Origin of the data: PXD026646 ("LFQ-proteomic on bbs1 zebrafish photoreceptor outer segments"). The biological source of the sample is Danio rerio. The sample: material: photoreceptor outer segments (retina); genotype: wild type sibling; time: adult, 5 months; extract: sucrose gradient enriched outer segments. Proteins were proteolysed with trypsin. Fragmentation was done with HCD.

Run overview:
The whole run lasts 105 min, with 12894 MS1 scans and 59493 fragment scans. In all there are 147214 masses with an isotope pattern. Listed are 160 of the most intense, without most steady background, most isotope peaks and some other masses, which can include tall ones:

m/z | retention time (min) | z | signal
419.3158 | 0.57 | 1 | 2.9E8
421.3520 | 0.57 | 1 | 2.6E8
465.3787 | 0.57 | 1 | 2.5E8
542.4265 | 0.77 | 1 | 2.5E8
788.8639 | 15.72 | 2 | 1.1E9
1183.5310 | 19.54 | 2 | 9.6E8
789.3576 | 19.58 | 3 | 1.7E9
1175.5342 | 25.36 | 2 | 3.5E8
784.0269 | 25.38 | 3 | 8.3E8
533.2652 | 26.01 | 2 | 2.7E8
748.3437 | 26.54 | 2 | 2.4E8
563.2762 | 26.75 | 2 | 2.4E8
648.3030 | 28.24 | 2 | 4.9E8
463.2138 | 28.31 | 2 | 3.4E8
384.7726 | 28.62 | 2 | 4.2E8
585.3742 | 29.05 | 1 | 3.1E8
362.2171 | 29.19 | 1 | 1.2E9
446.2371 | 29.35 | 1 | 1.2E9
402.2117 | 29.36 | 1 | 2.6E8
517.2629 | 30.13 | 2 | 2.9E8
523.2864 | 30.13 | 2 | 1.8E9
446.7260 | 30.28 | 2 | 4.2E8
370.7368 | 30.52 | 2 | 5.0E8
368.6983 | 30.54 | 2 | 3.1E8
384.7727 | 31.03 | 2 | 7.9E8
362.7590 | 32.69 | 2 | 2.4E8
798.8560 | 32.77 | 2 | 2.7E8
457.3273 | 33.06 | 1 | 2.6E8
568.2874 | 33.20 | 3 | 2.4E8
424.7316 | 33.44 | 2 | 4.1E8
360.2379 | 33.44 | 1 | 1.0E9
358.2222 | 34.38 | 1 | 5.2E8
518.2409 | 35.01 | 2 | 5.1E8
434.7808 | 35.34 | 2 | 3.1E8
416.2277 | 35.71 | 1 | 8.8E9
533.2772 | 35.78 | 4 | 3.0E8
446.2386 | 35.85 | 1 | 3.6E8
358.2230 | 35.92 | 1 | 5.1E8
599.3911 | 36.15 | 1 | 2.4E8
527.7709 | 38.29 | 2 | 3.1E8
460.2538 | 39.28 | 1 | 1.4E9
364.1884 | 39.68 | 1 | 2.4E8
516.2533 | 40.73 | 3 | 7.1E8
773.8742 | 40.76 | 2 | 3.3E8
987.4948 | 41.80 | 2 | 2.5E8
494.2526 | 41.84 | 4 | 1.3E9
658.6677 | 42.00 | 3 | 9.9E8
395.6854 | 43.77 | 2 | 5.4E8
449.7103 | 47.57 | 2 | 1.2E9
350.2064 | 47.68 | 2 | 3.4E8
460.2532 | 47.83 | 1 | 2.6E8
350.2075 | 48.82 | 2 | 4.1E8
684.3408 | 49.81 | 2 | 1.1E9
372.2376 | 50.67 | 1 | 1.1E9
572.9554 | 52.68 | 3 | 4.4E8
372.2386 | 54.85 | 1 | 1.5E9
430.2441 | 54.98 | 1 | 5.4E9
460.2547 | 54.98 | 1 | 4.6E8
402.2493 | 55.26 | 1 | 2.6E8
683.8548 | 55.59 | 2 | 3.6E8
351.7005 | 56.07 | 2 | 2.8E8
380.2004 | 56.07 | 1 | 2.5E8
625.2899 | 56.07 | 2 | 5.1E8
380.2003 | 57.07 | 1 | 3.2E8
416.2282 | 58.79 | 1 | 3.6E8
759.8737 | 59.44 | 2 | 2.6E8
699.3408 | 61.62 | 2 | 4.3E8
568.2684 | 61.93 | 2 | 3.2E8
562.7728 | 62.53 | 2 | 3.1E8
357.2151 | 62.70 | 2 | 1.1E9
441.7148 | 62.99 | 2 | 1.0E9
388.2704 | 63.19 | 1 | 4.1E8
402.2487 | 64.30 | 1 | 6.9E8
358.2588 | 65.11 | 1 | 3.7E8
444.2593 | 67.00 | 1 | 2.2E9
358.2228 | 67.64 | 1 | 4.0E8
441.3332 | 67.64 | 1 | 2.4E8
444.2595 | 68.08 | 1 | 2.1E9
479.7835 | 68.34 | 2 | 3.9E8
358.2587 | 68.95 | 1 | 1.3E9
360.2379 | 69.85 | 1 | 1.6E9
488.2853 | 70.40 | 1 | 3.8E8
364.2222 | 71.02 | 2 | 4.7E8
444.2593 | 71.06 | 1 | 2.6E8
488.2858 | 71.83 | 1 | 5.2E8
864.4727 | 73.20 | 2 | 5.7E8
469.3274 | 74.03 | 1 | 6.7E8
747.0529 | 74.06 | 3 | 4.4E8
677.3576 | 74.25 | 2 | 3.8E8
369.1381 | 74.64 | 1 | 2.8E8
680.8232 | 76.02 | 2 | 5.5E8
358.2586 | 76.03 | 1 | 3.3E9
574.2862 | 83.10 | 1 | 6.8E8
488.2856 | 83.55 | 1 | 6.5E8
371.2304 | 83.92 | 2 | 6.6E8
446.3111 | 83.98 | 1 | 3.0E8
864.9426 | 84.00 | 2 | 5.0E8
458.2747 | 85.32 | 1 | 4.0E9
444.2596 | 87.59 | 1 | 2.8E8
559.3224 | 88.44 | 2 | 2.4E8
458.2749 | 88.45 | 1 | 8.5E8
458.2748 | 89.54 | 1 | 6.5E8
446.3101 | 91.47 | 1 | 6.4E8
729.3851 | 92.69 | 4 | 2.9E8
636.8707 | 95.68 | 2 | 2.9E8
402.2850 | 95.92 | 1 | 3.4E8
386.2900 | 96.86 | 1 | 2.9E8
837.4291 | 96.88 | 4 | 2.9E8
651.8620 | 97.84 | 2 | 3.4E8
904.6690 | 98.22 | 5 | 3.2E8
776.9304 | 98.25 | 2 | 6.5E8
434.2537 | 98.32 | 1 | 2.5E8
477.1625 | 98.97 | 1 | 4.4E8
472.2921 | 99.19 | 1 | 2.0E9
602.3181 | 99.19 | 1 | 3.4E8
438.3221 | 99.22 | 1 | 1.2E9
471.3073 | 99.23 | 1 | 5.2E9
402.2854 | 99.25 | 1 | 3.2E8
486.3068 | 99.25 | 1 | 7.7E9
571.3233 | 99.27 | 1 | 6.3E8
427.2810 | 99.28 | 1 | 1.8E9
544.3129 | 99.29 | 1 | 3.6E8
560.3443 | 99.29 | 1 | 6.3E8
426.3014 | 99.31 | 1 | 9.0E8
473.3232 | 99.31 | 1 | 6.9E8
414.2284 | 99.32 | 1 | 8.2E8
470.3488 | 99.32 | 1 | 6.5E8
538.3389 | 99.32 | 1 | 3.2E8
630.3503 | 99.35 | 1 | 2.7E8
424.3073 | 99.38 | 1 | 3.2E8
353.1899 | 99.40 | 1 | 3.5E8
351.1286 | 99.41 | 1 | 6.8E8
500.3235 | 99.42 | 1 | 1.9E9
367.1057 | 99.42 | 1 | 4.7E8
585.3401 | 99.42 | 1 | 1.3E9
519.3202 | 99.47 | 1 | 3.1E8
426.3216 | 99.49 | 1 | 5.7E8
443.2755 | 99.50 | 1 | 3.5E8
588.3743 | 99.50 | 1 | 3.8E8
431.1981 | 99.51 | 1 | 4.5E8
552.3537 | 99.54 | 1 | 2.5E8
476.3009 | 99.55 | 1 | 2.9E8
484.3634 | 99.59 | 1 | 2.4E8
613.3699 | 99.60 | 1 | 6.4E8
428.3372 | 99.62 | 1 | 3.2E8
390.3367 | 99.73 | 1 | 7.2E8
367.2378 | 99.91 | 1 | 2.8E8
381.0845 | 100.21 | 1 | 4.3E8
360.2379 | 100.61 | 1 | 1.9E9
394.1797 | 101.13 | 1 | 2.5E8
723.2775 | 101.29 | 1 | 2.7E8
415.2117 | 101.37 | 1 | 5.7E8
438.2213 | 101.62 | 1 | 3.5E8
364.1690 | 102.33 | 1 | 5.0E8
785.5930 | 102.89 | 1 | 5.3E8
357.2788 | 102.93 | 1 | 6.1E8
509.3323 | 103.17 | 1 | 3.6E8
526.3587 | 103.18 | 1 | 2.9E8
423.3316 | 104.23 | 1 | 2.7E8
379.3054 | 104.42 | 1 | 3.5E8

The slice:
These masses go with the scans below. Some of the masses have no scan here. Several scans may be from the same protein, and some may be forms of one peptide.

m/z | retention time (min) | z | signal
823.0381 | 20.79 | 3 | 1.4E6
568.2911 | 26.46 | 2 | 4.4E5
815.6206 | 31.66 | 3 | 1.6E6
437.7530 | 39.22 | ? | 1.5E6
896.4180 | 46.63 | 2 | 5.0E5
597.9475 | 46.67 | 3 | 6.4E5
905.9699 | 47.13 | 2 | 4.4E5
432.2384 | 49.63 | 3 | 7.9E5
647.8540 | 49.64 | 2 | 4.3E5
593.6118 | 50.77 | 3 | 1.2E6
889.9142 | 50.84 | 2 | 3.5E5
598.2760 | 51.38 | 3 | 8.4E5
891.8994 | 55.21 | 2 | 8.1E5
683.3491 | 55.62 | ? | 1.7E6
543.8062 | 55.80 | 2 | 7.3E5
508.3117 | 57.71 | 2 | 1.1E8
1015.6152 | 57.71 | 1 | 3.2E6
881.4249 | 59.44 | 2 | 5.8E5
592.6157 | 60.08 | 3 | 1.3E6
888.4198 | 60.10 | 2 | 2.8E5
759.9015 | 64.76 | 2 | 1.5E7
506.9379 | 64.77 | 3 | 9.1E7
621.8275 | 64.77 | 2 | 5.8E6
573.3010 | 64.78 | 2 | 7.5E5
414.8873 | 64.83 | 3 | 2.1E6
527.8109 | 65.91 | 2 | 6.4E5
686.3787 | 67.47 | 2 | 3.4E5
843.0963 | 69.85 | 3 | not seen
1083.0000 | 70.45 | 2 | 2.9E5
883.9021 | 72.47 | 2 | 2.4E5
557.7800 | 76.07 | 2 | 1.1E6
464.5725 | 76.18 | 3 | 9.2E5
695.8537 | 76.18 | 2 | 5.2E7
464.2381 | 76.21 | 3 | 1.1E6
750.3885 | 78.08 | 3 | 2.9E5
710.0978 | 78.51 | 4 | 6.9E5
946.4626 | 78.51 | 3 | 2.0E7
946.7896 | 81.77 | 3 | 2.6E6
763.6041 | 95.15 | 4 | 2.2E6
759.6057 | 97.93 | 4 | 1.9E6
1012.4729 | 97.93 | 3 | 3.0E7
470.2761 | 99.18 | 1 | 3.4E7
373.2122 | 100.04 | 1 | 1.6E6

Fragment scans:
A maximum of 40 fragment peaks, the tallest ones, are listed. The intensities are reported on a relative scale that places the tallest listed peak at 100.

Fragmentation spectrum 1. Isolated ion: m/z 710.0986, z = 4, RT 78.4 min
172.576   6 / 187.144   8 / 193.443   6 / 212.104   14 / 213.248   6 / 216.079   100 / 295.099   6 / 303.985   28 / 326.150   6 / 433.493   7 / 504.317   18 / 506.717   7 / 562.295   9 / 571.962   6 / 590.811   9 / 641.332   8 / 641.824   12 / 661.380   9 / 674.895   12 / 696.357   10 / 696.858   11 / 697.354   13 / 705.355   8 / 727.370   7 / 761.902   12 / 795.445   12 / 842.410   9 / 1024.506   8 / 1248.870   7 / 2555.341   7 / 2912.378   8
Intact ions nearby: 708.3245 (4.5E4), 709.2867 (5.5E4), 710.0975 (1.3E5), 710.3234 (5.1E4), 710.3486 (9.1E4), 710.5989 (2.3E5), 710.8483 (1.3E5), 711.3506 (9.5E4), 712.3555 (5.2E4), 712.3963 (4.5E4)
Ion assignments:
187.144 → a2
504.317 → y4
562.295 → y10^2+
590.811 → y11^2+
641.332 → y12^2+
696.357 → y13-18^2+
696.858 → y13-17^2+
697.354 → y13-17^2+ isotope
705.355 → y13^2+
761.902 → y14^2+
795.445 → y7
1024.506 → y9
Peptide call: LTPNNWSVDQC[Carbamidomethyl]IQTGVDNPGHPFIK - 0.90
From: a variant or close relative of Creatine kinase S-type, mitochondrial (ckmt2a, A0A0R4IFJ7)

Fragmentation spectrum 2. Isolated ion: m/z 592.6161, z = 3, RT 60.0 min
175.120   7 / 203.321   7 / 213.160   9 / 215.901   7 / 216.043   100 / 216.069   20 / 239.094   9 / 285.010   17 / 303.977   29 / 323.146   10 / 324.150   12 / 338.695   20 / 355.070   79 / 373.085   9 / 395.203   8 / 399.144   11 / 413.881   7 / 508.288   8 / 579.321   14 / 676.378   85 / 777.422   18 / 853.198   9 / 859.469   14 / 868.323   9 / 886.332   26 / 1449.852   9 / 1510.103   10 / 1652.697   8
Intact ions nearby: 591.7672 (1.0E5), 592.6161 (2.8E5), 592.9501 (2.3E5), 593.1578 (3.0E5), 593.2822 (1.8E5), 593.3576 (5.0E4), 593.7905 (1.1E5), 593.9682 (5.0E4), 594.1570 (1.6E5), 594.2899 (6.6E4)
Ion assignments:
175.120 → y1
338.695 → y6^2+
395.203 → y3
399.144 → b7-18^2+
508.288 → y4
579.321 → y5
676.378 → y6
777.422 → y7
868.323 → b8-18
886.332 → b8
Peptide call: HNNC[Carbamidomethyl]MASALTPAIYGR - 0.90
From: a variant or close relative of Creatine kinase S-type, mitochondrial (ckmt2a, A0A0R4IFJ7)

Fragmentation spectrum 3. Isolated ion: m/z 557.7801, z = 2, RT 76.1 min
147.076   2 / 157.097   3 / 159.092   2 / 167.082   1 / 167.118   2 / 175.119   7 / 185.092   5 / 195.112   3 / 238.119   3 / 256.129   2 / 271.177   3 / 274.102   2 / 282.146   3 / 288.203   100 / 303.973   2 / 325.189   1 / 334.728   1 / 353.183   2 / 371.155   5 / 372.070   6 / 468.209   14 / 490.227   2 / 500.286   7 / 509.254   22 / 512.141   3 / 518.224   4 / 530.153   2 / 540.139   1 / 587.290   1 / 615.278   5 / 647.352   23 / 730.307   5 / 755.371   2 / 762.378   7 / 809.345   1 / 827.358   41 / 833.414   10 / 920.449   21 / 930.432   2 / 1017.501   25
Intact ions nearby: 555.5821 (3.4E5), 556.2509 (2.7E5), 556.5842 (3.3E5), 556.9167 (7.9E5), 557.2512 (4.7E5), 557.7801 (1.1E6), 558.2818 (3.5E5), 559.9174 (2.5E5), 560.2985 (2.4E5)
Ion assignments:
157.097 → internal PS-28
167.082 → internal PS-18
167.118 → a2
175.119 → y1
185.092 → internal PS
195.112 → b2
238.119 → internal PSA-18
256.129 → internal PSA
271.177 → y2-17
274.102 → internal SAD
282.146 → b3
288.203 → y2
325.189 → a4
353.183 → b4
371.155 → internal PSAD
468.209 → b5
500.286 → y4
509.254 → y9^2+
518.224 → internal PSADF
615.278 → b6
647.352 → y5
762.378 → y6
809.345 → b8-18
827.358 → b8
833.414 → y7
920.449 → y8
1017.501 → y9
Peptide call: PPSADFPDLR - 0.99
From: Creatine kinase S-type, mitochondrial (ckmt2a, A0A0R4IFJ7)

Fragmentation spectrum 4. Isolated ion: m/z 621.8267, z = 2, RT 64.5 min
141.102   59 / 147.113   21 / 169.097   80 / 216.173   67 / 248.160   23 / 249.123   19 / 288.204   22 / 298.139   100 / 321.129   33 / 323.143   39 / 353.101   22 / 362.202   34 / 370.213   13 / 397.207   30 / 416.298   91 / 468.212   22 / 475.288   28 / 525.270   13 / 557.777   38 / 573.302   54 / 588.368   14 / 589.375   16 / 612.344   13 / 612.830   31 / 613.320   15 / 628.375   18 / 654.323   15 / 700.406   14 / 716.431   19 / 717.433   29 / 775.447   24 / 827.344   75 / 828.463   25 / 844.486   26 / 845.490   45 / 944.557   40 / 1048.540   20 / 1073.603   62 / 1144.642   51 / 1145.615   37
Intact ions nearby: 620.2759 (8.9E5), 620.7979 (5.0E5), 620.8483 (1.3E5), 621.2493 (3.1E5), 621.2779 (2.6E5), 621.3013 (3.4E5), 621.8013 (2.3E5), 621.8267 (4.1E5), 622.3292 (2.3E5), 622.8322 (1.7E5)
Relative to scan 3, the neutral mass is about 128.09 Da heavier. The peaks in common include scan 3's b5. Moved by the same mass, divided by the ion's charge: scan 3's y2 to 416.298 (y3 here), y4 to 628.375 (y5 here), y5 to 775.447 (y6 here), y8 to 1048.540 (y9 here), y9^2+ to 573.302 (y10^2+ here).
Ion assignments:
147.113 → y1
416.298 → y3
468.212 → b5
573.302 → y10^2+
612.830 → parent-18^2+
613.320 → parent-17^2+
628.375 → y5
775.447 → y6
1048.540 → y9
Peptide call: PPSADFPDLRK - 0.99
From: Creatine kinase S-type, mitochondrial (ckmt2a, A0A0R4IFJ7)

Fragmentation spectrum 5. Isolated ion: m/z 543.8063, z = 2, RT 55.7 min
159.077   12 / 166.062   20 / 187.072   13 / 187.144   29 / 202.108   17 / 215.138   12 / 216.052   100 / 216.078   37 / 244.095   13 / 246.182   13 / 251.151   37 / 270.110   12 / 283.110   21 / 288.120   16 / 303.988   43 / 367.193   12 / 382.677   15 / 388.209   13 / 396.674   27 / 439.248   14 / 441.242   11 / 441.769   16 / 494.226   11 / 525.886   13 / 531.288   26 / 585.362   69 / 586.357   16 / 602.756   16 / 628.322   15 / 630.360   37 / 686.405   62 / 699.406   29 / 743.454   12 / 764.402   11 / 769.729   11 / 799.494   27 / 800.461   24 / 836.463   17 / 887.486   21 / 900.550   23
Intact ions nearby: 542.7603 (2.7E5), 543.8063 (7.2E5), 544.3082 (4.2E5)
Ion assignments:
159.077 → a2
187.072 → b2
246.182 → y2
270.110 → b3-18
288.120 → b3
441.769 → y8-18^2+
585.362 → y5
686.405 → y6
799.494 → y7
900.550 → y8
Peptide call: ADTLTPLEVK - 0.99
From: Septin 4b isoform X1 (septin4b, A0AC58H9N7)

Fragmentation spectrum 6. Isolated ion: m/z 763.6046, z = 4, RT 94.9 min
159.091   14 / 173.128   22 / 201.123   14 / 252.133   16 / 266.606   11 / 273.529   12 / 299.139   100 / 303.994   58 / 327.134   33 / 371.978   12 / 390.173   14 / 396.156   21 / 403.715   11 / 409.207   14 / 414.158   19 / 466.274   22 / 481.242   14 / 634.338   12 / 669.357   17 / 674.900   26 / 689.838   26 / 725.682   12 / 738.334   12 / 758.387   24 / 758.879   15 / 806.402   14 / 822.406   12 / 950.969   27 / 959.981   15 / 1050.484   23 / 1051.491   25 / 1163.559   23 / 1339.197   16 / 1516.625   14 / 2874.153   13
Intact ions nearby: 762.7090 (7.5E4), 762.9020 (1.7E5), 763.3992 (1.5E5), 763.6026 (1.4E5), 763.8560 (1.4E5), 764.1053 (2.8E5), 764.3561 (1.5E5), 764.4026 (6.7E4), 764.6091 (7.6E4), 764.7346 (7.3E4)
Ion assignments:
173.128 → internal SL-28
201.123 → internal SL
299.139 → a2
327.134 → b2
396.156 → b3-18
403.715 → y6^2+
409.207 → y3
414.158 → b3
669.357 → y5
758.387 → y12-17^2+
822.406 → y13-17^2+
950.969 → y15-17^2+
1050.484 → y8
1051.491 → y8 isotope
1163.559 → y9
Peptide call: YYSLTEM[Oxidation]TEQEQQQLIDEHFLFDK - 0.90
From: a variant or close relative of Creatine kinase S-type, mitochondrial (ckmt2a, A0A0R4IFJ7)

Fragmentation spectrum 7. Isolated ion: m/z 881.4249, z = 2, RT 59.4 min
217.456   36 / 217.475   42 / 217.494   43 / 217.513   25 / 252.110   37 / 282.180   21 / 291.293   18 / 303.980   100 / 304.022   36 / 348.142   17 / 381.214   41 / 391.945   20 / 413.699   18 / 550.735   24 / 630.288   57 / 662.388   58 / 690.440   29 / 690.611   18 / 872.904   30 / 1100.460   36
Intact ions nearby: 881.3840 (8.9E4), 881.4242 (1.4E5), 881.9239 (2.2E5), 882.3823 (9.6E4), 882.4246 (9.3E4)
Ion assignments:
252.110 → b2
282.180 → internal PAI
348.142 → b3-18
381.214 → y3
550.735 → b10^2+
662.388 → y6
872.904 → parent-17^2+
1100.460 → b10
Peptide call: HNNC[Carbamidomethyl]MASALTPAIYAK - 0.60
From: Creatine kinase S-type, mitochondrial (ckmt2a, A0A0R4IFJ7), if the peptide is right

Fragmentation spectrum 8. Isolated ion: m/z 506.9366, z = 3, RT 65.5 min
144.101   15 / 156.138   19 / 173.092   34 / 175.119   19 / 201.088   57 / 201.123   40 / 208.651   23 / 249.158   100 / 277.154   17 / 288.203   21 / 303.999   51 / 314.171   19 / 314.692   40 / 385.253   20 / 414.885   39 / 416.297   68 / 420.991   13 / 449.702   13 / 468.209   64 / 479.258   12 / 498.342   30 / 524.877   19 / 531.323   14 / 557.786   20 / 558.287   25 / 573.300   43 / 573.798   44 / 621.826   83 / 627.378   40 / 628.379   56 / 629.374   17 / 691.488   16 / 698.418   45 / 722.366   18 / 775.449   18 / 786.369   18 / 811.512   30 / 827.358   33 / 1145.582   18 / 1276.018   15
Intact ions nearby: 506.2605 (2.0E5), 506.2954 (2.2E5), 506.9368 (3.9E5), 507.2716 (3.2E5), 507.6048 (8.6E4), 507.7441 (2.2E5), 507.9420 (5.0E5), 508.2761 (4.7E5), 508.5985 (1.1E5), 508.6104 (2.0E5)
Against scan 4, this peptide measures about 276.15 Da heavier. The two peak together, so the shorter may have broken off the longer in the ion source. Recurring here: that scan's y3, y5, y6 and y10^2+.
Ion assignments:
208.651 → y3^2+
249.158 → a2
277.154 → b2
314.692 → y5^2+
414.885 → y11^3+
416.297 → y3
468.209 → internal PPSAD
531.323 → y4
558.287 → b5
573.300 → y10^2+
573.798 → y10^2+ isotope
621.826 → y11^2+
628.379 → y5
775.449 → y6
1145.582 → y10
Peptide call: LYPPSADFPDLRK - 0.99
From: Creatine kinase S-type, mitochondrial (ckmt2a, A0A0R4IFJ7)
Probable co-eluting peptide: AELAELPLR (2+), giving y1 175.119, b2 201.088, y2 288.203, b3 314.171, y3 385.253, y4 498.342, y5 627.378, y6 698.418

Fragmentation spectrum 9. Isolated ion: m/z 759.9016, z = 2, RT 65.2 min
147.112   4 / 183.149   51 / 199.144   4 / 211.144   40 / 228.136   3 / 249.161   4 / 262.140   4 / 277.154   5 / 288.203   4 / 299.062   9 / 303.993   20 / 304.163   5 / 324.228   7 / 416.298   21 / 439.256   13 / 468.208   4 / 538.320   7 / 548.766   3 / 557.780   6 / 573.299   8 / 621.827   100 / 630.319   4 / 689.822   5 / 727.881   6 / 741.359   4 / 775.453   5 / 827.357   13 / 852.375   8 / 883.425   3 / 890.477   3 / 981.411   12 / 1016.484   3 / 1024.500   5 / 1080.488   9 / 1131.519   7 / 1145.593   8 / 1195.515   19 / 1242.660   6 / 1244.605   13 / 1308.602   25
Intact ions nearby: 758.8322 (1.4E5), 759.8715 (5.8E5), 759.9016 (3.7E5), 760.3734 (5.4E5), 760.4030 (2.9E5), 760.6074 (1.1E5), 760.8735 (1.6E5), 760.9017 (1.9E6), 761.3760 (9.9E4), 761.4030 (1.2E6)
The same neutral mass as scan 8, at another charge and at about the same time. Shared peaks include scan 8's b2, y3, y6, y10, y10^2+ and y11^2+.
Ion assignments:
147.112 → y1
249.161 → a2
277.154 → b2
416.298 → y3
468.208 → internal PPSAD
573.299 → y10^2+
621.827 → y11^2+
775.453 → y6
890.477 → y7
1145.593 → y10
1242.660 → y11
Peptide call: LYPPSADFPDLRK - 0.99
From: Creatine kinase S-type, mitochondrial (ckmt2a, A0A0R4IFJ7)
Probable co-eluting peptide: PIIDVENM[Oxidation]TDLDK (2+), giving b2 211.144, y2 262.140, b3 324.228, b4 439.256, b5 538.320, y7 852.375, y9 1080.488, y10 1195.515, y11 1308.602

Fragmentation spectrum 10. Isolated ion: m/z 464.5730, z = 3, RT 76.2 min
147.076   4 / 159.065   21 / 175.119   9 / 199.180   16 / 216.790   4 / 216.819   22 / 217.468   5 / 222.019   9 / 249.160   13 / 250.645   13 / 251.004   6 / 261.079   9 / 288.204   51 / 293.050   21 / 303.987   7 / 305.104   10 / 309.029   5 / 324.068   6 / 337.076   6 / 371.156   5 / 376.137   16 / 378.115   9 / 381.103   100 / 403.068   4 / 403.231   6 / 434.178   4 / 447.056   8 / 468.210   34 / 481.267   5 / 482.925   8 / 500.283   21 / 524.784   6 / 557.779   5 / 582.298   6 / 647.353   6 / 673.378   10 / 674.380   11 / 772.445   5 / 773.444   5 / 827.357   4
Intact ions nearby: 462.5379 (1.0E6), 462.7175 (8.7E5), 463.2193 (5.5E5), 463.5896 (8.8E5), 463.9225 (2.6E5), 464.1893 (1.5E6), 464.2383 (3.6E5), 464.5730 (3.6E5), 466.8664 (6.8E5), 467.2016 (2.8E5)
Ion assignments:
175.119 → y1
249.160 → a2
250.645 → y4^2+
288.204 → y2
371.156 → internal PSAD
403.231 → y3
468.210 → internal PPSAD
500.283 → y4
557.779 → y10^2+
647.353 → y5
Peptide call: LYPPSADFPDLR at M+1 - 0.99
From: Creatine kinase S-type, mitochondrial (ckmt2a, A0A0R4IFJ7)

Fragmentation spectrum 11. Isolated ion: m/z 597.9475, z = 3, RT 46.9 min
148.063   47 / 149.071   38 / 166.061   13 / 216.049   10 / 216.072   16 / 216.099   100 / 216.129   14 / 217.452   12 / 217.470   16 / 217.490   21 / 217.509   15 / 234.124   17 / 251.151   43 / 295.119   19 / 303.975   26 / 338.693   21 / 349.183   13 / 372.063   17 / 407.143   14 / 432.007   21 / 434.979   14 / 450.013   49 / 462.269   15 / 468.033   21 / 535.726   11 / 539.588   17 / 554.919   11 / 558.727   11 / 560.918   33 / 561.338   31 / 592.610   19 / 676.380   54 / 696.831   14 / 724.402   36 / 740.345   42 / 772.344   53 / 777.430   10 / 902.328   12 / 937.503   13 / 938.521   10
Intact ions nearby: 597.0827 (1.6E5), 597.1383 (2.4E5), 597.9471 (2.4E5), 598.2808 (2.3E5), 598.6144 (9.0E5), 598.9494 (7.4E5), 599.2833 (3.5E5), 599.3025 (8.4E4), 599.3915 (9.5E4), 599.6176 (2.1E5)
Against scan 2, this peptide measures about 15.99 Da heavier. Recurring here: that scan's y6, y6^2+ and y7. Shifted by that mass: scan 2's b8 to 902.328.
Ion assignments:
338.693 → y6^2+
407.143 → b7-18^2+
558.727 → b10^2+
676.380 → y6
772.344 → b14-17^2+
777.430 → y7
902.328 → b8
Peptide call: HNNC[Carbamidomethyl]M[Oxidation]ASALTPAIYGR - 0.60
From: a variant or close relative of Creatine kinase S-type, mitochondrial (ckmt2a, A0A0R4IFJ7), if the peptide is right
Probable co-eluting peptide: LHSGM[Oxidation]FDEHYVLSSR (3+), giving b2 251.151, y3 349.183, y4 462.269, y5 561.338, y6 724.402

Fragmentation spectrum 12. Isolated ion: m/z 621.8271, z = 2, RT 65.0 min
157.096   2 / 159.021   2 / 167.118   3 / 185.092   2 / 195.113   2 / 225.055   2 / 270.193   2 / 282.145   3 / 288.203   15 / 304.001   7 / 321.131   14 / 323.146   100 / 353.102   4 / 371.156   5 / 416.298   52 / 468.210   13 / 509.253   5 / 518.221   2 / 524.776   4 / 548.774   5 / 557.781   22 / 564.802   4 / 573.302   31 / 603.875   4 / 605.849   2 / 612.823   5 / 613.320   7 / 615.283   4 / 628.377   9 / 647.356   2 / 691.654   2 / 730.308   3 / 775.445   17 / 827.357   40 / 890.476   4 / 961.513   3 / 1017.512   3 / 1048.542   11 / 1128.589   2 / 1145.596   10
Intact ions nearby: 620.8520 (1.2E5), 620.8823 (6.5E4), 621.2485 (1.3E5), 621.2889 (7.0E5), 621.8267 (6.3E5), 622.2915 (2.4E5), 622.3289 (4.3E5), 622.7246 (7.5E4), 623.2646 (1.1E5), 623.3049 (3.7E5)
The same precursor as scan 4. Shared peaks include that scan's b5, y3, y5, y6, y9 and y10^2+.
Ion assignments:
157.096 → internal PS-28
167.118 → a2
185.092 → internal PS
195.113 → b2
270.193 → internal LR
282.145 → b3
371.156 → internal PSAD
416.298 → y3
468.210 → b5
518.221 → internal PSADF
524.776 → y9^2+
548.774 → b10^2+
573.302 → y10^2+
612.823 → parent-18^2+
613.320 → parent-17^2+
615.283 → b6
628.377 → y5
775.445 → y6
827.357 → b8
890.476 → y7
961.513 → y8
1048.542 → y9
1145.596 → y10
Peptide call: PPSADFPDLRK - 0.99
From: Creatine kinase S-type, mitochondrial (ckmt2a, A0A0R4IFJ7)

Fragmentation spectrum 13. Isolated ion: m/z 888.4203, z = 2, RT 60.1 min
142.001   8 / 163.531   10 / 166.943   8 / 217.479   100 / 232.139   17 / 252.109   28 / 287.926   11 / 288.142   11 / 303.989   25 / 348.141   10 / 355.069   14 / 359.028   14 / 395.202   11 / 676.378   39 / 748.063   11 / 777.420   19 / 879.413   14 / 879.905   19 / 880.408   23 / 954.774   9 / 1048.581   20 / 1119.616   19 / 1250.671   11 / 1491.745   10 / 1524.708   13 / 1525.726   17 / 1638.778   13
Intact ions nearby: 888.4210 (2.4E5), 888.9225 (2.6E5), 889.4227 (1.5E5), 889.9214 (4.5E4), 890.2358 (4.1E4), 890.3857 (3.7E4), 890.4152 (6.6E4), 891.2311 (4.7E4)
The same neutral mass as scan 2, in a different charge state and at about the same time. Recurring here: scan 2's y3, y6 and y7.
Ion assignments:
232.139 → y2
252.109 → b2
348.141 → b3-18
395.202 → y3
676.378 → y6
777.420 → y7
879.413 → parent-18^2+
879.905 → parent-17^2+
880.408 → parent-17^2+ isotope
1048.581 → y10
1119.616 → y11
1250.671 → y12
1524.708 → y14
1638.778 → y15
Peptide call: HNNC[Carbamidomethyl]MASALTPAIYGR - 0.99
From: a variant or close relative of Creatine kinase S-type, mitochondrial (ckmt2a, A0A0R4IFJ7)

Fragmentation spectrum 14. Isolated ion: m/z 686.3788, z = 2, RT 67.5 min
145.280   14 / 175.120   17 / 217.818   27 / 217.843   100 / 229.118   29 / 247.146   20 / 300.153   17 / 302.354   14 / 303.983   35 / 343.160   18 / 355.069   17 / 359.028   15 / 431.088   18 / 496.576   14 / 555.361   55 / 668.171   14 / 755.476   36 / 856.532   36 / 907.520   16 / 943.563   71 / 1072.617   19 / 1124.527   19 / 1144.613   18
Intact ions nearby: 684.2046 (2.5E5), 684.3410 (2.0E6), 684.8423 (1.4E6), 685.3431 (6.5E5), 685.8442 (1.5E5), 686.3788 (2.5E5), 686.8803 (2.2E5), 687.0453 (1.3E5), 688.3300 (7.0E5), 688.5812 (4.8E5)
Ion assignments:
175.120 → y1
229.118 → b2
300.153 → b3
555.361 → y5
755.476 → y7
856.532 → y8
943.563 → y9
1072.617 → y10
Peptide call: LDAESTSLPLAVR - 0.99
From: SEC24 homolog C, COPII coat complex component (sec24c, A0A0R4IAZ9)

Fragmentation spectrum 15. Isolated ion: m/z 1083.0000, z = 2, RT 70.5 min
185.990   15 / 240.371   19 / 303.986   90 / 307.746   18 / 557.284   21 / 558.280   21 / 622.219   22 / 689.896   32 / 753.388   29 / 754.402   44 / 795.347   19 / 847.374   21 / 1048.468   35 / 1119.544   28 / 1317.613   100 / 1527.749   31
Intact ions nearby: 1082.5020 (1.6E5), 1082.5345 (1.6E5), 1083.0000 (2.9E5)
Ion assignments:
795.347 → y7
847.374 → b8
1048.468 → y10
1317.613 → y13
1527.749 → y15
Peptide call: ESGTDFPIPTAPGVSDSETEK at M+1 - 0.60
From: Septin 4b isoform X1 (septin4b, A0AC58H9N7), if the peptide is right

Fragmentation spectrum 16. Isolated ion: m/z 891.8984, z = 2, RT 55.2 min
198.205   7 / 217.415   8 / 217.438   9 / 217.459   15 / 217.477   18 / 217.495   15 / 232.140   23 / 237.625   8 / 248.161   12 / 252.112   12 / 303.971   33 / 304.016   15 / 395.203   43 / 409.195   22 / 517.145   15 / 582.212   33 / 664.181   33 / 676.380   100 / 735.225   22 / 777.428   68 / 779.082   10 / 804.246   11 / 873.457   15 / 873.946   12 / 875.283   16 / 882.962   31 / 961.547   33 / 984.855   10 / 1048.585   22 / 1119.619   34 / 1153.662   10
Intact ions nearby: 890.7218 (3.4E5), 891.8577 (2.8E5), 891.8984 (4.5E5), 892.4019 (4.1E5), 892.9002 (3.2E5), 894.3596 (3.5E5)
Compared with scan 2, the neutral mass is about 6.96 Da heavier. The peaks in common include that scan's y3, y6 and y7.
Ion assignments:
232.140 → y2
252.112 → b2
395.203 → y3
517.145 → b4
664.181 → b5
676.380 → y6
735.225 → b6
777.428 → y7
804.246 → b7-18
875.283 → b8-18
961.547 → y9
1048.585 → y10
1119.619 → y11
Peptide call: HNNC[Trioxidation]M[Oxidation]ASALTPAIYGR - 0.90
From: a variant or close relative of Creatine kinase S-type, mitochondrial (ckmt2a, A0A0R4IFJ7)

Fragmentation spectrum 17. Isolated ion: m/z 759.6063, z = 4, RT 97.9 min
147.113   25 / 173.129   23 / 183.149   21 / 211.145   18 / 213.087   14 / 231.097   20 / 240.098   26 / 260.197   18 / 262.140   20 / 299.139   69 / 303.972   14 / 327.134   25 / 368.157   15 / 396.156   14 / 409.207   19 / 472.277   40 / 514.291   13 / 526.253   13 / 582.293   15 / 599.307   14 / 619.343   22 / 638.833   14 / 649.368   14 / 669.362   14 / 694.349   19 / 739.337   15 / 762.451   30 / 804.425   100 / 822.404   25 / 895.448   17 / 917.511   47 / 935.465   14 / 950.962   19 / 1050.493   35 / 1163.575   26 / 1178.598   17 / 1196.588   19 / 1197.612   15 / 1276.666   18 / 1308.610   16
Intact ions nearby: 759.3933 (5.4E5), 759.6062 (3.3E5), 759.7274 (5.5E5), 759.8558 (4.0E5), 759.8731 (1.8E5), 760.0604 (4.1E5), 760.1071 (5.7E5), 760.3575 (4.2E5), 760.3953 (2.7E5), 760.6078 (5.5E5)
Against scan 6, the neutral mass is about 15.99 Da lighter. Shared peaks include scan 6's b2, y3, y5, y8 and y9.
Ion assignments:
147.113 → y1
213.087 → internal TE-18
231.097 → internal TE
262.140 → y2
299.139 → a2
327.134 → b2
396.156 → b3-18
409.207 → y3
582.293 → y9^2+
638.833 → y10^2+
669.362 → y5
694.349 → y11-17^2+
739.337 → b6-18
822.404 → y13-17^2+
895.448 → y14^2+
935.465 → y7
950.962 → y15-17^2+
1050.493 → y8
1163.575 → y9
1276.666 → y10
Peptide call: YYSLTEMTEQEQQQLIDEHFLFDK - 0.90
From: a variant or close relative of Creatine kinase S-type, mitochondrial (ckmt2a, A0A0R4IFJ7)

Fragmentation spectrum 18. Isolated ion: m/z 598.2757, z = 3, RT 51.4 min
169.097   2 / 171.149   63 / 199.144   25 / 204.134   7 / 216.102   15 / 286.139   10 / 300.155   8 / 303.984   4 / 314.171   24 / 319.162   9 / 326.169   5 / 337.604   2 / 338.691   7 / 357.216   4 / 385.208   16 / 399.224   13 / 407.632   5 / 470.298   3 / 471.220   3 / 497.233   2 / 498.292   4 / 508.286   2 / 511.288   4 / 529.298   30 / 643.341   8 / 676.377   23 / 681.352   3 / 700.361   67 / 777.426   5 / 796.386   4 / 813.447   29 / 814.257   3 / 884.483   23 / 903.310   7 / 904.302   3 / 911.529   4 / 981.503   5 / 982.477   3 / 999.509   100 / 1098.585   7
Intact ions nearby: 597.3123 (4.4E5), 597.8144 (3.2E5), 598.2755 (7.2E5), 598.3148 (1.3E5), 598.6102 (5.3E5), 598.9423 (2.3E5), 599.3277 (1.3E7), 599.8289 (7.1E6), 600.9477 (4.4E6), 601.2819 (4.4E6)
Ion assignments:
337.604 → b5^2+
338.691 → y6^2+
407.632 → b7-18^2+
508.286 → y4
676.377 → y6
777.426 → y7
814.257 → b7-18
903.310 → b8
Peptide call: HN[Deamidated]NC[Carbamidomethyl]M[Oxidation]ASALTPAIYGR - 0.40 / HNN[Deamidated]C[Carbamidomethyl]M[Oxidation]ASALTPAIYGR - 0.30
Too few site-determining ions to place the modification firmly.
From: a variant or close relative of Creatine kinase S-type, mitochondrial (ckmt2a, A0A0R4IFJ7), if the peptide is right

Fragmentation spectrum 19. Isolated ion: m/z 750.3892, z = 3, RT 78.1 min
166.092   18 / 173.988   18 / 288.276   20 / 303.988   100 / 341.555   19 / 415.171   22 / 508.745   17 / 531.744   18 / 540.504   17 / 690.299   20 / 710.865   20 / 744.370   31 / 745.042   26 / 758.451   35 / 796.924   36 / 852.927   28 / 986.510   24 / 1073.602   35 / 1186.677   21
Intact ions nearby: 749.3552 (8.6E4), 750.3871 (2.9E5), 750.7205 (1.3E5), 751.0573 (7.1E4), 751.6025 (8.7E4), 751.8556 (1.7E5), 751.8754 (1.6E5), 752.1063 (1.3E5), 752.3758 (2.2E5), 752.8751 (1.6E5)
Ion assignments:
415.171 → b3
531.744 → b9^2+
744.370 → parent-17^3+
758.451 → y7
796.924 → y15^2+
1073.602 → y10
1186.677 → y11
Peptide call: YNHLQPGDHLTDVVLNLSGR at M+1 - 0.90
From: Lysine--tRNA ligase isoform X1 (kars1, A0AC58FXH6)

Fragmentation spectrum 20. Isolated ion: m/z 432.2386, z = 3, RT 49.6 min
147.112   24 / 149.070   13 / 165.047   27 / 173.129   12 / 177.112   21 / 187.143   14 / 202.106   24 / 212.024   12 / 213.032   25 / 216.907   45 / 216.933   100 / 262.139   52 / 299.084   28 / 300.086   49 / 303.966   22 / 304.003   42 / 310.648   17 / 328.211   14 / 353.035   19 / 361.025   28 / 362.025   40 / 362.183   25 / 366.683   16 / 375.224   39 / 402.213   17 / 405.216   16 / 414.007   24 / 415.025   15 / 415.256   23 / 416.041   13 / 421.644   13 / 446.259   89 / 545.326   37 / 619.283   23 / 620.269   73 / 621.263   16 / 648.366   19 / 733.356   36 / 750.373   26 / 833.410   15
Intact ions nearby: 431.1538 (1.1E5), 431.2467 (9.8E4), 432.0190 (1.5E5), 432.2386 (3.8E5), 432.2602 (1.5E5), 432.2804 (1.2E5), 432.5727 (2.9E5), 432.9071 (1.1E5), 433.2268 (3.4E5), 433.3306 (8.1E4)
Ion assignments:
147.112 → y1
262.139 → y2
362.183 → b3-17
366.683 → b6-18^2+
375.224 → y3
446.259 → y4
545.326 → y5
619.283 → b5-18
620.269 → b5-17
733.356 → b6-17
750.373 → b6
Peptide call: QLHEELVALDK - 0.99
From: Carnitine O-palmitoyltransferase 2, mitochondrial (cpt2, Q5U3U3)

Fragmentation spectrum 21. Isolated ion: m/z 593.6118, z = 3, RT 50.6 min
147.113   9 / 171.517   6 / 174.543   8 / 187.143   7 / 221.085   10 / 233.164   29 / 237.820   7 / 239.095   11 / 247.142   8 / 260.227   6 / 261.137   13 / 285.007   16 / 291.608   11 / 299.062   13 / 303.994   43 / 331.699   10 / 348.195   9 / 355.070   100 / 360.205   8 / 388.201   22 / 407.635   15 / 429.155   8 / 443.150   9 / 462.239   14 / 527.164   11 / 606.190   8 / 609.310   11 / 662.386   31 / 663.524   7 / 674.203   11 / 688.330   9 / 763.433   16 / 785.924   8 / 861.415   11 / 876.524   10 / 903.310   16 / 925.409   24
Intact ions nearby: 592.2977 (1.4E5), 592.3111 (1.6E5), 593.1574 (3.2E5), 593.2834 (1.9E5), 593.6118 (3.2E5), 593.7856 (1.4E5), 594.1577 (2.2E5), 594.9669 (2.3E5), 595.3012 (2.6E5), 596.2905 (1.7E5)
Ion assignments:
147.113 → y1
331.699 → y6^2+
407.635 → b7-18^2+
443.150 → b8-18^2+
527.164 → b4
662.386 → y6
674.203 → b5
763.433 → y7
876.524 → y8
903.310 → b8
Peptide call: HN[Deamidated]NC[Carbamidomethyl]M[Oxidation]ASALTPAIYAK - 0.50 / HNN[Deamidated]C[Carbamidomethyl]M[Oxidation]ASALTPAIYAK - 0.35
Too few site-determining ions to place the modification firmly.
From: Creatine kinase S-type, mitochondrial (ckmt2a, A0A0R4IFJ7)

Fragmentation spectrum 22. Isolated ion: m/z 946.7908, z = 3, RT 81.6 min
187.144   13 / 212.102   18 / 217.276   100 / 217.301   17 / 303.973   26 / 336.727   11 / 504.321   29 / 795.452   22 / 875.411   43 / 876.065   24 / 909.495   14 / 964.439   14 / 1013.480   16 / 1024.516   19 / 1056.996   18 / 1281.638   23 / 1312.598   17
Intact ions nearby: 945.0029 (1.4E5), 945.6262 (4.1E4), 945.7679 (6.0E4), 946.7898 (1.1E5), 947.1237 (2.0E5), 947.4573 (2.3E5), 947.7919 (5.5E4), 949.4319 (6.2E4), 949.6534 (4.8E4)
Ion assignments:
187.144 → a2
212.102 → internal PN
504.321 → y4
795.452 → y7
875.411 → y23^3+
909.495 → y8
1013.480 → y18^2+
1024.516 → y9
1056.996 → y19^2+
1281.638 → y12
1312.598 → y23^2+
Peptide call: LTPNNWSVDQC[Carbamidomethyl]IQ[Deamidated]TGVDNPGHPFIK - 0.45 / LTPNNWSVDQ[Deamidated]C[Carbamidomethyl]IQTGVDNPGHPFIK - 0.40
Too few site-determining ions to place the modification firmly.
From: a variant or close relative of Creatine kinase S-type, mitochondrial (ckmt2a, A0A0R4IFJ7)

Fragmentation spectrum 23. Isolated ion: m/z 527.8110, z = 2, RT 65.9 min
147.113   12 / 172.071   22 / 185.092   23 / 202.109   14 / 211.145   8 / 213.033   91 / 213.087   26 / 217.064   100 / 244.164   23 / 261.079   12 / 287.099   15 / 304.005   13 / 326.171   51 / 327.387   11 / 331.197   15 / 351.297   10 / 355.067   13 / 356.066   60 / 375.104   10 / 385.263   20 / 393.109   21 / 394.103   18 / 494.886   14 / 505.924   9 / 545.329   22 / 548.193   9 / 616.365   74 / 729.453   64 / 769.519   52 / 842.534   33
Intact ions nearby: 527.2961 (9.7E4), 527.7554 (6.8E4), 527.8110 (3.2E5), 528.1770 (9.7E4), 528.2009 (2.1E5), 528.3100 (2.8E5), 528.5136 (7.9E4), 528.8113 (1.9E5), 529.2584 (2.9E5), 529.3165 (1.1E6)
Ion assignments:
147.113 → y1
185.092 → a2
213.087 → b2
244.164 → y2
326.171 → b3
331.197 → y3
545.329 → y5
616.365 → y6
729.453 → y7
842.534 → y8
Peptide call: DPLLATISPK - 0.99
From: Guanine nucleotide-binding protein subunit gamma (si:ch211-286b5.5, R4GE45)

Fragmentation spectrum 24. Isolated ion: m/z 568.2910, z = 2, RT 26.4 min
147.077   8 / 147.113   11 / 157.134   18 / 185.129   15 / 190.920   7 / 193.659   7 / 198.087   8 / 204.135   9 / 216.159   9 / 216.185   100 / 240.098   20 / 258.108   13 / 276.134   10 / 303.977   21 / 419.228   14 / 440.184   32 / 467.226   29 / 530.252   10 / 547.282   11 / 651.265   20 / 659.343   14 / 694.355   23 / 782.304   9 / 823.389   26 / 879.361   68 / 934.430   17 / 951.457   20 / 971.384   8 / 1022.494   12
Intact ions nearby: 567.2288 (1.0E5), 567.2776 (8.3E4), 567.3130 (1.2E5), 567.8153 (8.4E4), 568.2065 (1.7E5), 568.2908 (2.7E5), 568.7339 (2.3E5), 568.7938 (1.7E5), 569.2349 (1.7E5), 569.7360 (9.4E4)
Ion assignments:
147.113 → y1
157.134 → a2
185.129 → b2
204.135 → y2
419.228 → y5
467.226 → y9-18^2+
530.252 → y6-17
547.282 → y6
694.355 → y7
823.389 → y8
934.430 → y9-17
951.457 → y9
1022.494 → y10
Peptide call: LAQEFQSGAGK - 0.99
From: Carnitine O-palmitoyltransferase 2, mitochondrial (cpt2, Q5U3U3)

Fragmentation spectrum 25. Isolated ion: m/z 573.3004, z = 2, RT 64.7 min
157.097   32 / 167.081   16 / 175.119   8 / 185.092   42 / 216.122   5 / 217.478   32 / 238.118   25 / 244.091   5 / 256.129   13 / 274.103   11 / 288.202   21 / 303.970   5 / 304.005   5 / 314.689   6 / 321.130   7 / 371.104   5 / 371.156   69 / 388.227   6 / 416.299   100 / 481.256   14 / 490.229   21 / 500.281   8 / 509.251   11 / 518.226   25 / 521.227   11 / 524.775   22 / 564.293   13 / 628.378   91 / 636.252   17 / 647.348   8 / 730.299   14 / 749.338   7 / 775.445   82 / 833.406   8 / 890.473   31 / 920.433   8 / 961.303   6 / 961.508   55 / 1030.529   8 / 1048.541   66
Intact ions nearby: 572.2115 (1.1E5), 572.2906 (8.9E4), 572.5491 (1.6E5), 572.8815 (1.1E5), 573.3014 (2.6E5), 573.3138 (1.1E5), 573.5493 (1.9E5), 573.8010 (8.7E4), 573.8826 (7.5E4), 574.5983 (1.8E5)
Compared with scan 4, the neutral mass is about 97.05 Da lighter. The two peak together, so the shorter may have broken off the longer in the ion source. The peaks in common include that scan's y3, y5, y6 and y9. Moved by the same mass, divided by the ion's charge: that scan's b5 to 371.156 (b4 here), y10^2+ to 524.775 (y9^2+ here).
Ion assignments:
157.097 → a2
167.081 → b2-18
185.092 → b2
238.118 → b3-18
256.129 → b3
274.103 → internal SAD
314.689 → y5^2+
371.156 → b4
388.227 → y6^2+
416.299 → y3
481.256 → y8^2+
490.229 → a5
518.226 → b5
524.775 → y9^2+
564.293 → parent-18^2+
628.378 → y5
730.299 → b7
775.445 → y6
890.473 → y7
961.508 → y8
1030.529 → y9-18
1048.541 → y9
Peptide call: PSADFPDLRK - 0.99
From: Creatine kinase S-type, mitochondrial (ckmt2a, A0A0R4IFJ7)

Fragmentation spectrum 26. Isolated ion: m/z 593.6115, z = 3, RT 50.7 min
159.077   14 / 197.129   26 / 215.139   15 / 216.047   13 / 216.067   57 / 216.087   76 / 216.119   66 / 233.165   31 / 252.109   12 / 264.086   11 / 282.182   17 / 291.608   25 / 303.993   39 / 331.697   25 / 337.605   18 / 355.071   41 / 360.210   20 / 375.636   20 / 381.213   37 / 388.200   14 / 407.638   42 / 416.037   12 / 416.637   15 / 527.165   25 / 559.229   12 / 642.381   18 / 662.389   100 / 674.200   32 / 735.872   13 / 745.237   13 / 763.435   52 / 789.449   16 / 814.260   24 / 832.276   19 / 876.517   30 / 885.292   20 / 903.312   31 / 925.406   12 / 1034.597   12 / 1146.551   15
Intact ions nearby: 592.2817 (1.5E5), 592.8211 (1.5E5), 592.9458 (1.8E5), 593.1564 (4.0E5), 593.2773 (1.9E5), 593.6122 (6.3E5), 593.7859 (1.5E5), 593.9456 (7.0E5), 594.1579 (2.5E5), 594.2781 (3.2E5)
Ion assignments:
159.077 → internal AS
197.129 → internal LT-18
215.139 → internal LT
252.109 → b2
264.086 → b4^2+
282.182 → internal PAI
331.697 → y6^2+
337.605 → b5^2+
381.213 → y3
407.638 → b7-18^2+
416.637 → b7^2+
527.165 → b4
559.229 → b10^2+
662.389 → y6
674.200 → b5
745.237 → b6
763.435 → y7
814.260 → b7-18
832.276 → b7
876.517 → y8
885.292 → b8-18
903.312 → b8
1034.597 → y10
Peptide call: HNN[Deamidated]C[Carbamidomethyl]M[Oxidation]ASALTPAIYAK - 0.90 / HN[Deamidated]NC[Carbamidomethyl]M[Oxidation]ASALTPAIYAK - 0.05
Too few site-determining ions to place the modification firmly.
From: Creatine kinase S-type, mitochondrial (ckmt2a, A0A0R4IFJ7)

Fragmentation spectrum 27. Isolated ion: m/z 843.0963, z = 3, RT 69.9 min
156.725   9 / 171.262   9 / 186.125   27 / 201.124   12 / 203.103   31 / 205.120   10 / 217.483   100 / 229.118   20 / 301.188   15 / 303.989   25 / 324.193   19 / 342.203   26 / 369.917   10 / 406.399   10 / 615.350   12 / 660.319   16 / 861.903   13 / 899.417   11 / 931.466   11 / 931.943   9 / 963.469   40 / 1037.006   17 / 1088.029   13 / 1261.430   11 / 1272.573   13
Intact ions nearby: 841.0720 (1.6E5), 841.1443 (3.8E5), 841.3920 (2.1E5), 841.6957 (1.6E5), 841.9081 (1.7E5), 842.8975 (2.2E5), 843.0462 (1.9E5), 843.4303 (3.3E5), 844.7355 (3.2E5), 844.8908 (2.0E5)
Ion assignments:
201.124 → a2
205.120 → y2
229.118 → b2
324.193 → b3-18
342.203 → b3
660.319 → y7
931.466 → y19-64^2+
963.469 → y19^2+
1037.006 → y20^2+
Peptide call: EVLLFPAM[Oxidation]KPEDNKPAAPAEGTSV - 0.90
From: Lysine--tRNA ligase isoform X1 (kars1, A0AC58FXH6)

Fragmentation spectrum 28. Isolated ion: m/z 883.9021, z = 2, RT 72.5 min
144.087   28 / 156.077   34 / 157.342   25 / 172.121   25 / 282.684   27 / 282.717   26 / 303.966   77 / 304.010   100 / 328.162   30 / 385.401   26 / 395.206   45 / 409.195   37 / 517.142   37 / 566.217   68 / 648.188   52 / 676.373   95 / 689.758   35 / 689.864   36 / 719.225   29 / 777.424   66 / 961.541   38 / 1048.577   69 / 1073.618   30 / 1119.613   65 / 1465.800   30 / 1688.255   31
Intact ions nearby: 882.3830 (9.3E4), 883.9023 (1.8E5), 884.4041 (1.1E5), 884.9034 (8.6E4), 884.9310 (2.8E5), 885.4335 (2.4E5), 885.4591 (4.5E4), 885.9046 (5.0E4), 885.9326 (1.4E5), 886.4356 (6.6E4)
Ion assignments:
395.206 → y3
517.142 → b4
648.188 → b5
676.373 → y6
719.225 → b6
777.424 → y7
961.541 → y9
1048.577 → y10
1119.613 → y11
Peptide call: HNNC[Trioxidation]MASALTPAIYGR - 0.40
From: a variant or close relative of Creatine kinase S-type, mitochondrial (ckmt2a, A0A0R4IFJ7), if the peptide is right

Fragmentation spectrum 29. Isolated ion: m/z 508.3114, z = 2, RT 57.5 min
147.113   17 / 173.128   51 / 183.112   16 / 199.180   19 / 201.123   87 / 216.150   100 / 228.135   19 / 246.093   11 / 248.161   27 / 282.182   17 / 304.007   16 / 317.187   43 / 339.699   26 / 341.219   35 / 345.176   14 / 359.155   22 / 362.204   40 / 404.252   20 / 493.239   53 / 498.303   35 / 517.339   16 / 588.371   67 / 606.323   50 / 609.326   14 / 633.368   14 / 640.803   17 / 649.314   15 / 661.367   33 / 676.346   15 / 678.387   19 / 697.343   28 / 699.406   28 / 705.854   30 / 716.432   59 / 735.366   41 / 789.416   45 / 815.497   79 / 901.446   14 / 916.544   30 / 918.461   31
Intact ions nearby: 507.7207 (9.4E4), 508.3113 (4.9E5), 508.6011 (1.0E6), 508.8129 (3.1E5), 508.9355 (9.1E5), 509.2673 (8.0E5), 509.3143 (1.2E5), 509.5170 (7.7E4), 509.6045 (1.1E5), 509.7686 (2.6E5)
Ion assignments:
147.113 → y1
173.128 → a2
183.112 → b2-18
201.123 → b2
282.182 → b3-18
404.252 → y4
517.339 → y5
588.371 → y6
699.406 → b7
716.432 → y7
815.497 → y8
916.544 → y9
Peptide call: VTVQALSGLK - 0.99
From: a variant or close relative of Creatine kinase S-type, mitochondrial (ckmt2a, A0A0R4IFJ7)

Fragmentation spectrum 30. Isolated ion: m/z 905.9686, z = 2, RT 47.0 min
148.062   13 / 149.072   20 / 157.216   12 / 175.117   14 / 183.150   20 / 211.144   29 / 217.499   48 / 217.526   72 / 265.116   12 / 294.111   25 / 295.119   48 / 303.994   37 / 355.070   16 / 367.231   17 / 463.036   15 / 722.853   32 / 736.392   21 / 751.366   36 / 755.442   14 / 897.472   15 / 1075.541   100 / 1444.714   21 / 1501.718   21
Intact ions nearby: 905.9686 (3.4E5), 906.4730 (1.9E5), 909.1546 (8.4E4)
Ion assignments:
175.117 → y1
183.150 → a2
211.144 → b2
367.231 → b4
722.853 → y15^2+
736.392 → b8
751.366 → y16^2+
897.472 → parent-17^2+
1075.541 → y11
1444.714 → y15
1501.718 → y16
Peptide call: PLVGPGSQPASVDSSSAVR - 0.90
From: Carnitine O-palmitoyltransferase 2, mitochondrial (cpt2, Q5U3U3)

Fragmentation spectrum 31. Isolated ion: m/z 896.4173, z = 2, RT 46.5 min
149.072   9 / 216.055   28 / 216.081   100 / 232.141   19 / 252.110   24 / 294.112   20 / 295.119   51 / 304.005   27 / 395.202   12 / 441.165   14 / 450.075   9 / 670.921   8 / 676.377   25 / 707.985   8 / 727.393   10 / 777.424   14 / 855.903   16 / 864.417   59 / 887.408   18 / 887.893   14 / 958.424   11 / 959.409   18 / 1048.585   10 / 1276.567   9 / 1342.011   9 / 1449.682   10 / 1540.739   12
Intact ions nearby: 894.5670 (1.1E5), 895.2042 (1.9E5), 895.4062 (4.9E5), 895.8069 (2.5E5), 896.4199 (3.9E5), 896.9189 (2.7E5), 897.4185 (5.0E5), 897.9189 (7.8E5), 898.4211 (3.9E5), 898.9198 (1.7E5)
Relative to scan 16, the neutral mass is about 9.04 Da heavier. Shared peaks include scan 16's b2, y2, y3, y6, y7 and y10.
Ion assignments:
232.141 → y2
252.110 → b2
395.202 → y3
676.377 → y6
777.424 → y7
864.417 → parent-64^2+
887.408 → parent-18^2+
887.893 → parent-17^2+
1048.585 → y10
1540.739 → y14
Peptide call: HNNC[Carbamidomethyl]M[Oxidation]ASALTPAIYGR - 0.90
From: a variant or close relative of Creatine kinase S-type, mitochondrial (ckmt2a, A0A0R4IFJ7)

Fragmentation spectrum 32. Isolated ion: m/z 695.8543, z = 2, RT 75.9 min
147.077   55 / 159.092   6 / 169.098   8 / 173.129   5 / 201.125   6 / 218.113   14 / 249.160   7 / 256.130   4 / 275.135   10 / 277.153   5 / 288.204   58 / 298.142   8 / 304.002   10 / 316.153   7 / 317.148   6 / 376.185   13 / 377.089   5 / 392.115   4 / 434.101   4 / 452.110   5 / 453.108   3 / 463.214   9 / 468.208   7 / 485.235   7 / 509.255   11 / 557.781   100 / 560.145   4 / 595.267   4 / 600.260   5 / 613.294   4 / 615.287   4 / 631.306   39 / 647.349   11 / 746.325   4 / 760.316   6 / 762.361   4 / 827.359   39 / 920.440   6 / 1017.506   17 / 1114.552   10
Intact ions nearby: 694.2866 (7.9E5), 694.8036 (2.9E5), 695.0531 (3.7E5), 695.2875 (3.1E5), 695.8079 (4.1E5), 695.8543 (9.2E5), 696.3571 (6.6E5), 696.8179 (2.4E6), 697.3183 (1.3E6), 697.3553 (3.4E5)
Compared with scan 8, the neutral mass is about 128.09 Da lighter. Recurring here: that scan's b2. Shifted by that mass, divided by the ion's charge: scan 8's y3 to 288.204 (y2 here), y6 to 647.349 (y5 here), y10 to 1017.506 (y9 here), y10^2+ to 509.255 (y9^2+ here), y11^2+ to 557.781 (y10^2+ here).
Ion assignments:
249.160 → a2
256.130 → internal PSA
277.153 → b2
288.204 → y2
468.208 → internal PPSAD
509.255 → y9^2+
557.781 → y10^2+
647.349 → y5
920.440 → y8
1017.506 → y9
1114.552 → y10
Peptide call: LYPPSADFPDLR - 0.90
From: Creatine kinase S-type, mitochondrial (ckmt2a, A0A0R4IFJ7)

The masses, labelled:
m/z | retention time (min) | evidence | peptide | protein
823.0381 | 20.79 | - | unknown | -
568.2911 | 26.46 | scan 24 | LAQEFQSGAGK | cpt2
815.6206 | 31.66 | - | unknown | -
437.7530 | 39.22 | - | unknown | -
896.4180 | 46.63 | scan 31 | HNNC[Carbamidomethyl]M[Oxidation]ASALTPAIYGR | a variant or close relative of ckmt2a
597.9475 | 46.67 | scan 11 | HNNC[Carbamidomethyl]M[Oxidation]ASALTPAIYGR (uncertain) | a variant or close relative of ckmt2a, if the peptide is right
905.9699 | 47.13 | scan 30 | PLVGPGSQPASVDSSSAVR | cpt2
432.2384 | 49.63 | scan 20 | QLHEELVALDK | cpt2
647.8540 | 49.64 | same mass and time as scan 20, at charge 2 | QLHEELVALDK | cpt2
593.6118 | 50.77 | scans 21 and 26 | HNN[Deamidated]C[Carbamidomethyl]M[Oxidation]ASALTPAIYAK (site uncertain) | ckmt2a
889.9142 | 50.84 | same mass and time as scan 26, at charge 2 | HNN[Deamidated]C[Carbamidomethyl]M[Oxidation]ASALTPAIYAK (site uncertain) | ckmt2a
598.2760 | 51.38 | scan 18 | HN[Deamidated]NC[Carbamidomethyl]M[Oxidation]ASALTPAIYGR (only a guess) | a variant or close relative of ckmt2a, if the peptide is right
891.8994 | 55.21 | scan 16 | HNNC[Trioxidation]M[Oxidation]ASALTPAIYGR | a variant or close relative of ckmt2a
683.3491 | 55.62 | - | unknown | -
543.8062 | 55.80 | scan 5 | ADTLTPLEVK | septin4b
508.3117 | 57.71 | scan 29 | VTVQALSGLK | a variant or close relative of ckmt2a
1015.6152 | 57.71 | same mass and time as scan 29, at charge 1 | VTVQALSGLK | a variant or close relative of ckmt2a
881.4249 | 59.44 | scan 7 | HNNC[Carbamidomethyl]MASALTPAIYAK (uncertain) | ckmt2a, if the peptide is right
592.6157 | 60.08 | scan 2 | HNNC[Carbamidomethyl]MASALTPAIYGR | a variant or close relative of ckmt2a
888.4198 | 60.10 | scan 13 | HNNC[Carbamidomethyl]MASALTPAIYGR | a variant or close relative of ckmt2a
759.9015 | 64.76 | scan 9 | LYPPSADFPDLRK | ckmt2a
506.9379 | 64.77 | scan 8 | LYPPSADFPDLRK | ckmt2a
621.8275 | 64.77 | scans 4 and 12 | PPSADFPDLRK | ckmt2a
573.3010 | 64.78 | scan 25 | PSADFPDLRK | ckmt2a
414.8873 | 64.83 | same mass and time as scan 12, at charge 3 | PPSADFPDLRK | ckmt2a
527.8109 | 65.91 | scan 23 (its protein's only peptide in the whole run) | DPLLATISPK | si:ch211-286b5.5 (rests on one peptide)
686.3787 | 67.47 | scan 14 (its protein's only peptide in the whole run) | LDAESTSLPLAVR | sec24c (rests on one peptide)
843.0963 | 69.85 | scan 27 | EVLLFPAM[Oxidation]KPEDNKPAAPAEGTSV | kars1
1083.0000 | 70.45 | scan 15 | ESGTDFPIPTAPGVSDSETEK at M+1 (uncertain) | septin4b, if the peptide is right
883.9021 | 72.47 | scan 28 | HNNC[Trioxidation]MASALTPAIYGR (only a guess) | a variant or close relative of ckmt2a, if the peptide is right
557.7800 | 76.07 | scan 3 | PPSADFPDLR | ckmt2a
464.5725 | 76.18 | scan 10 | LYPPSADFPDLR at M+1 | ckmt2a
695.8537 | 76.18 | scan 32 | LYPPSADFPDLR | ckmt2a
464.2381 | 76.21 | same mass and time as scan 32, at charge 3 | LYPPSADFPDLR | ckmt2a
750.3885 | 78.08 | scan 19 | YNHLQPGDHLTDVVLNLSGR at M+1 | kars1
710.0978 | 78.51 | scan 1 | LTPNNWSVDQC[Carbamidomethyl]IQTGVDNPGHPFIK | a variant or close relative of ckmt2a
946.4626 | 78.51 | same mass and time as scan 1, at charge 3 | LTPNNWSVDQC[Carbamidomethyl]IQTGVDNPGHPFIK | a variant or close relative of ckmt2a
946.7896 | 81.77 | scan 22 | LTPNNWSVDQC[Carbamidomethyl]IQ[Deamidated]TGVDNPGHPFIK (site uncertain) | a variant or close relative of ckmt2a
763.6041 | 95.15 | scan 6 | YYSLTEM[Oxidation]TEQEQQQLIDEHFLFDK | a variant or close relative of ckmt2a
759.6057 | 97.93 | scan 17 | YYSLTEMTEQEQQQLIDEHFLFDK | a variant or close relative of ckmt2a
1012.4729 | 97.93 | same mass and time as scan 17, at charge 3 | YYSLTEMTEQEQQQLIDEHFLFDK | a variant or close relative of ckmt2a
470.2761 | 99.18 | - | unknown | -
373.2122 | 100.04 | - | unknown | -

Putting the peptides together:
- Scans 1, 2, 3, 4, 6, 8, 9, 10, 12, 13, 16, 17, 21, 22, 25, 26, 29, 31 and 32: 10 peptides of Creatine kinase S-type, mitochondrial (ckmt2a, A0A0R4IFJ7) or of its close relatives. Scans 7, 11, 18 and 28 may belong here too.
- Scans 19 and 27: 2 peptides of Lysine--tRNA ligase isoform X1 (kars1, A0AC58FXH6). These scans cover residues 125-144 and 579-602 of its 602 residues.
- Scans 20, 24 and 30: 3 peptides of Carnitine O-palmitoyltransferase 2, mitochondrial (cpt2, Q5U3U3). These scans cover residues 95-116 and 407-425 of its 669 residues.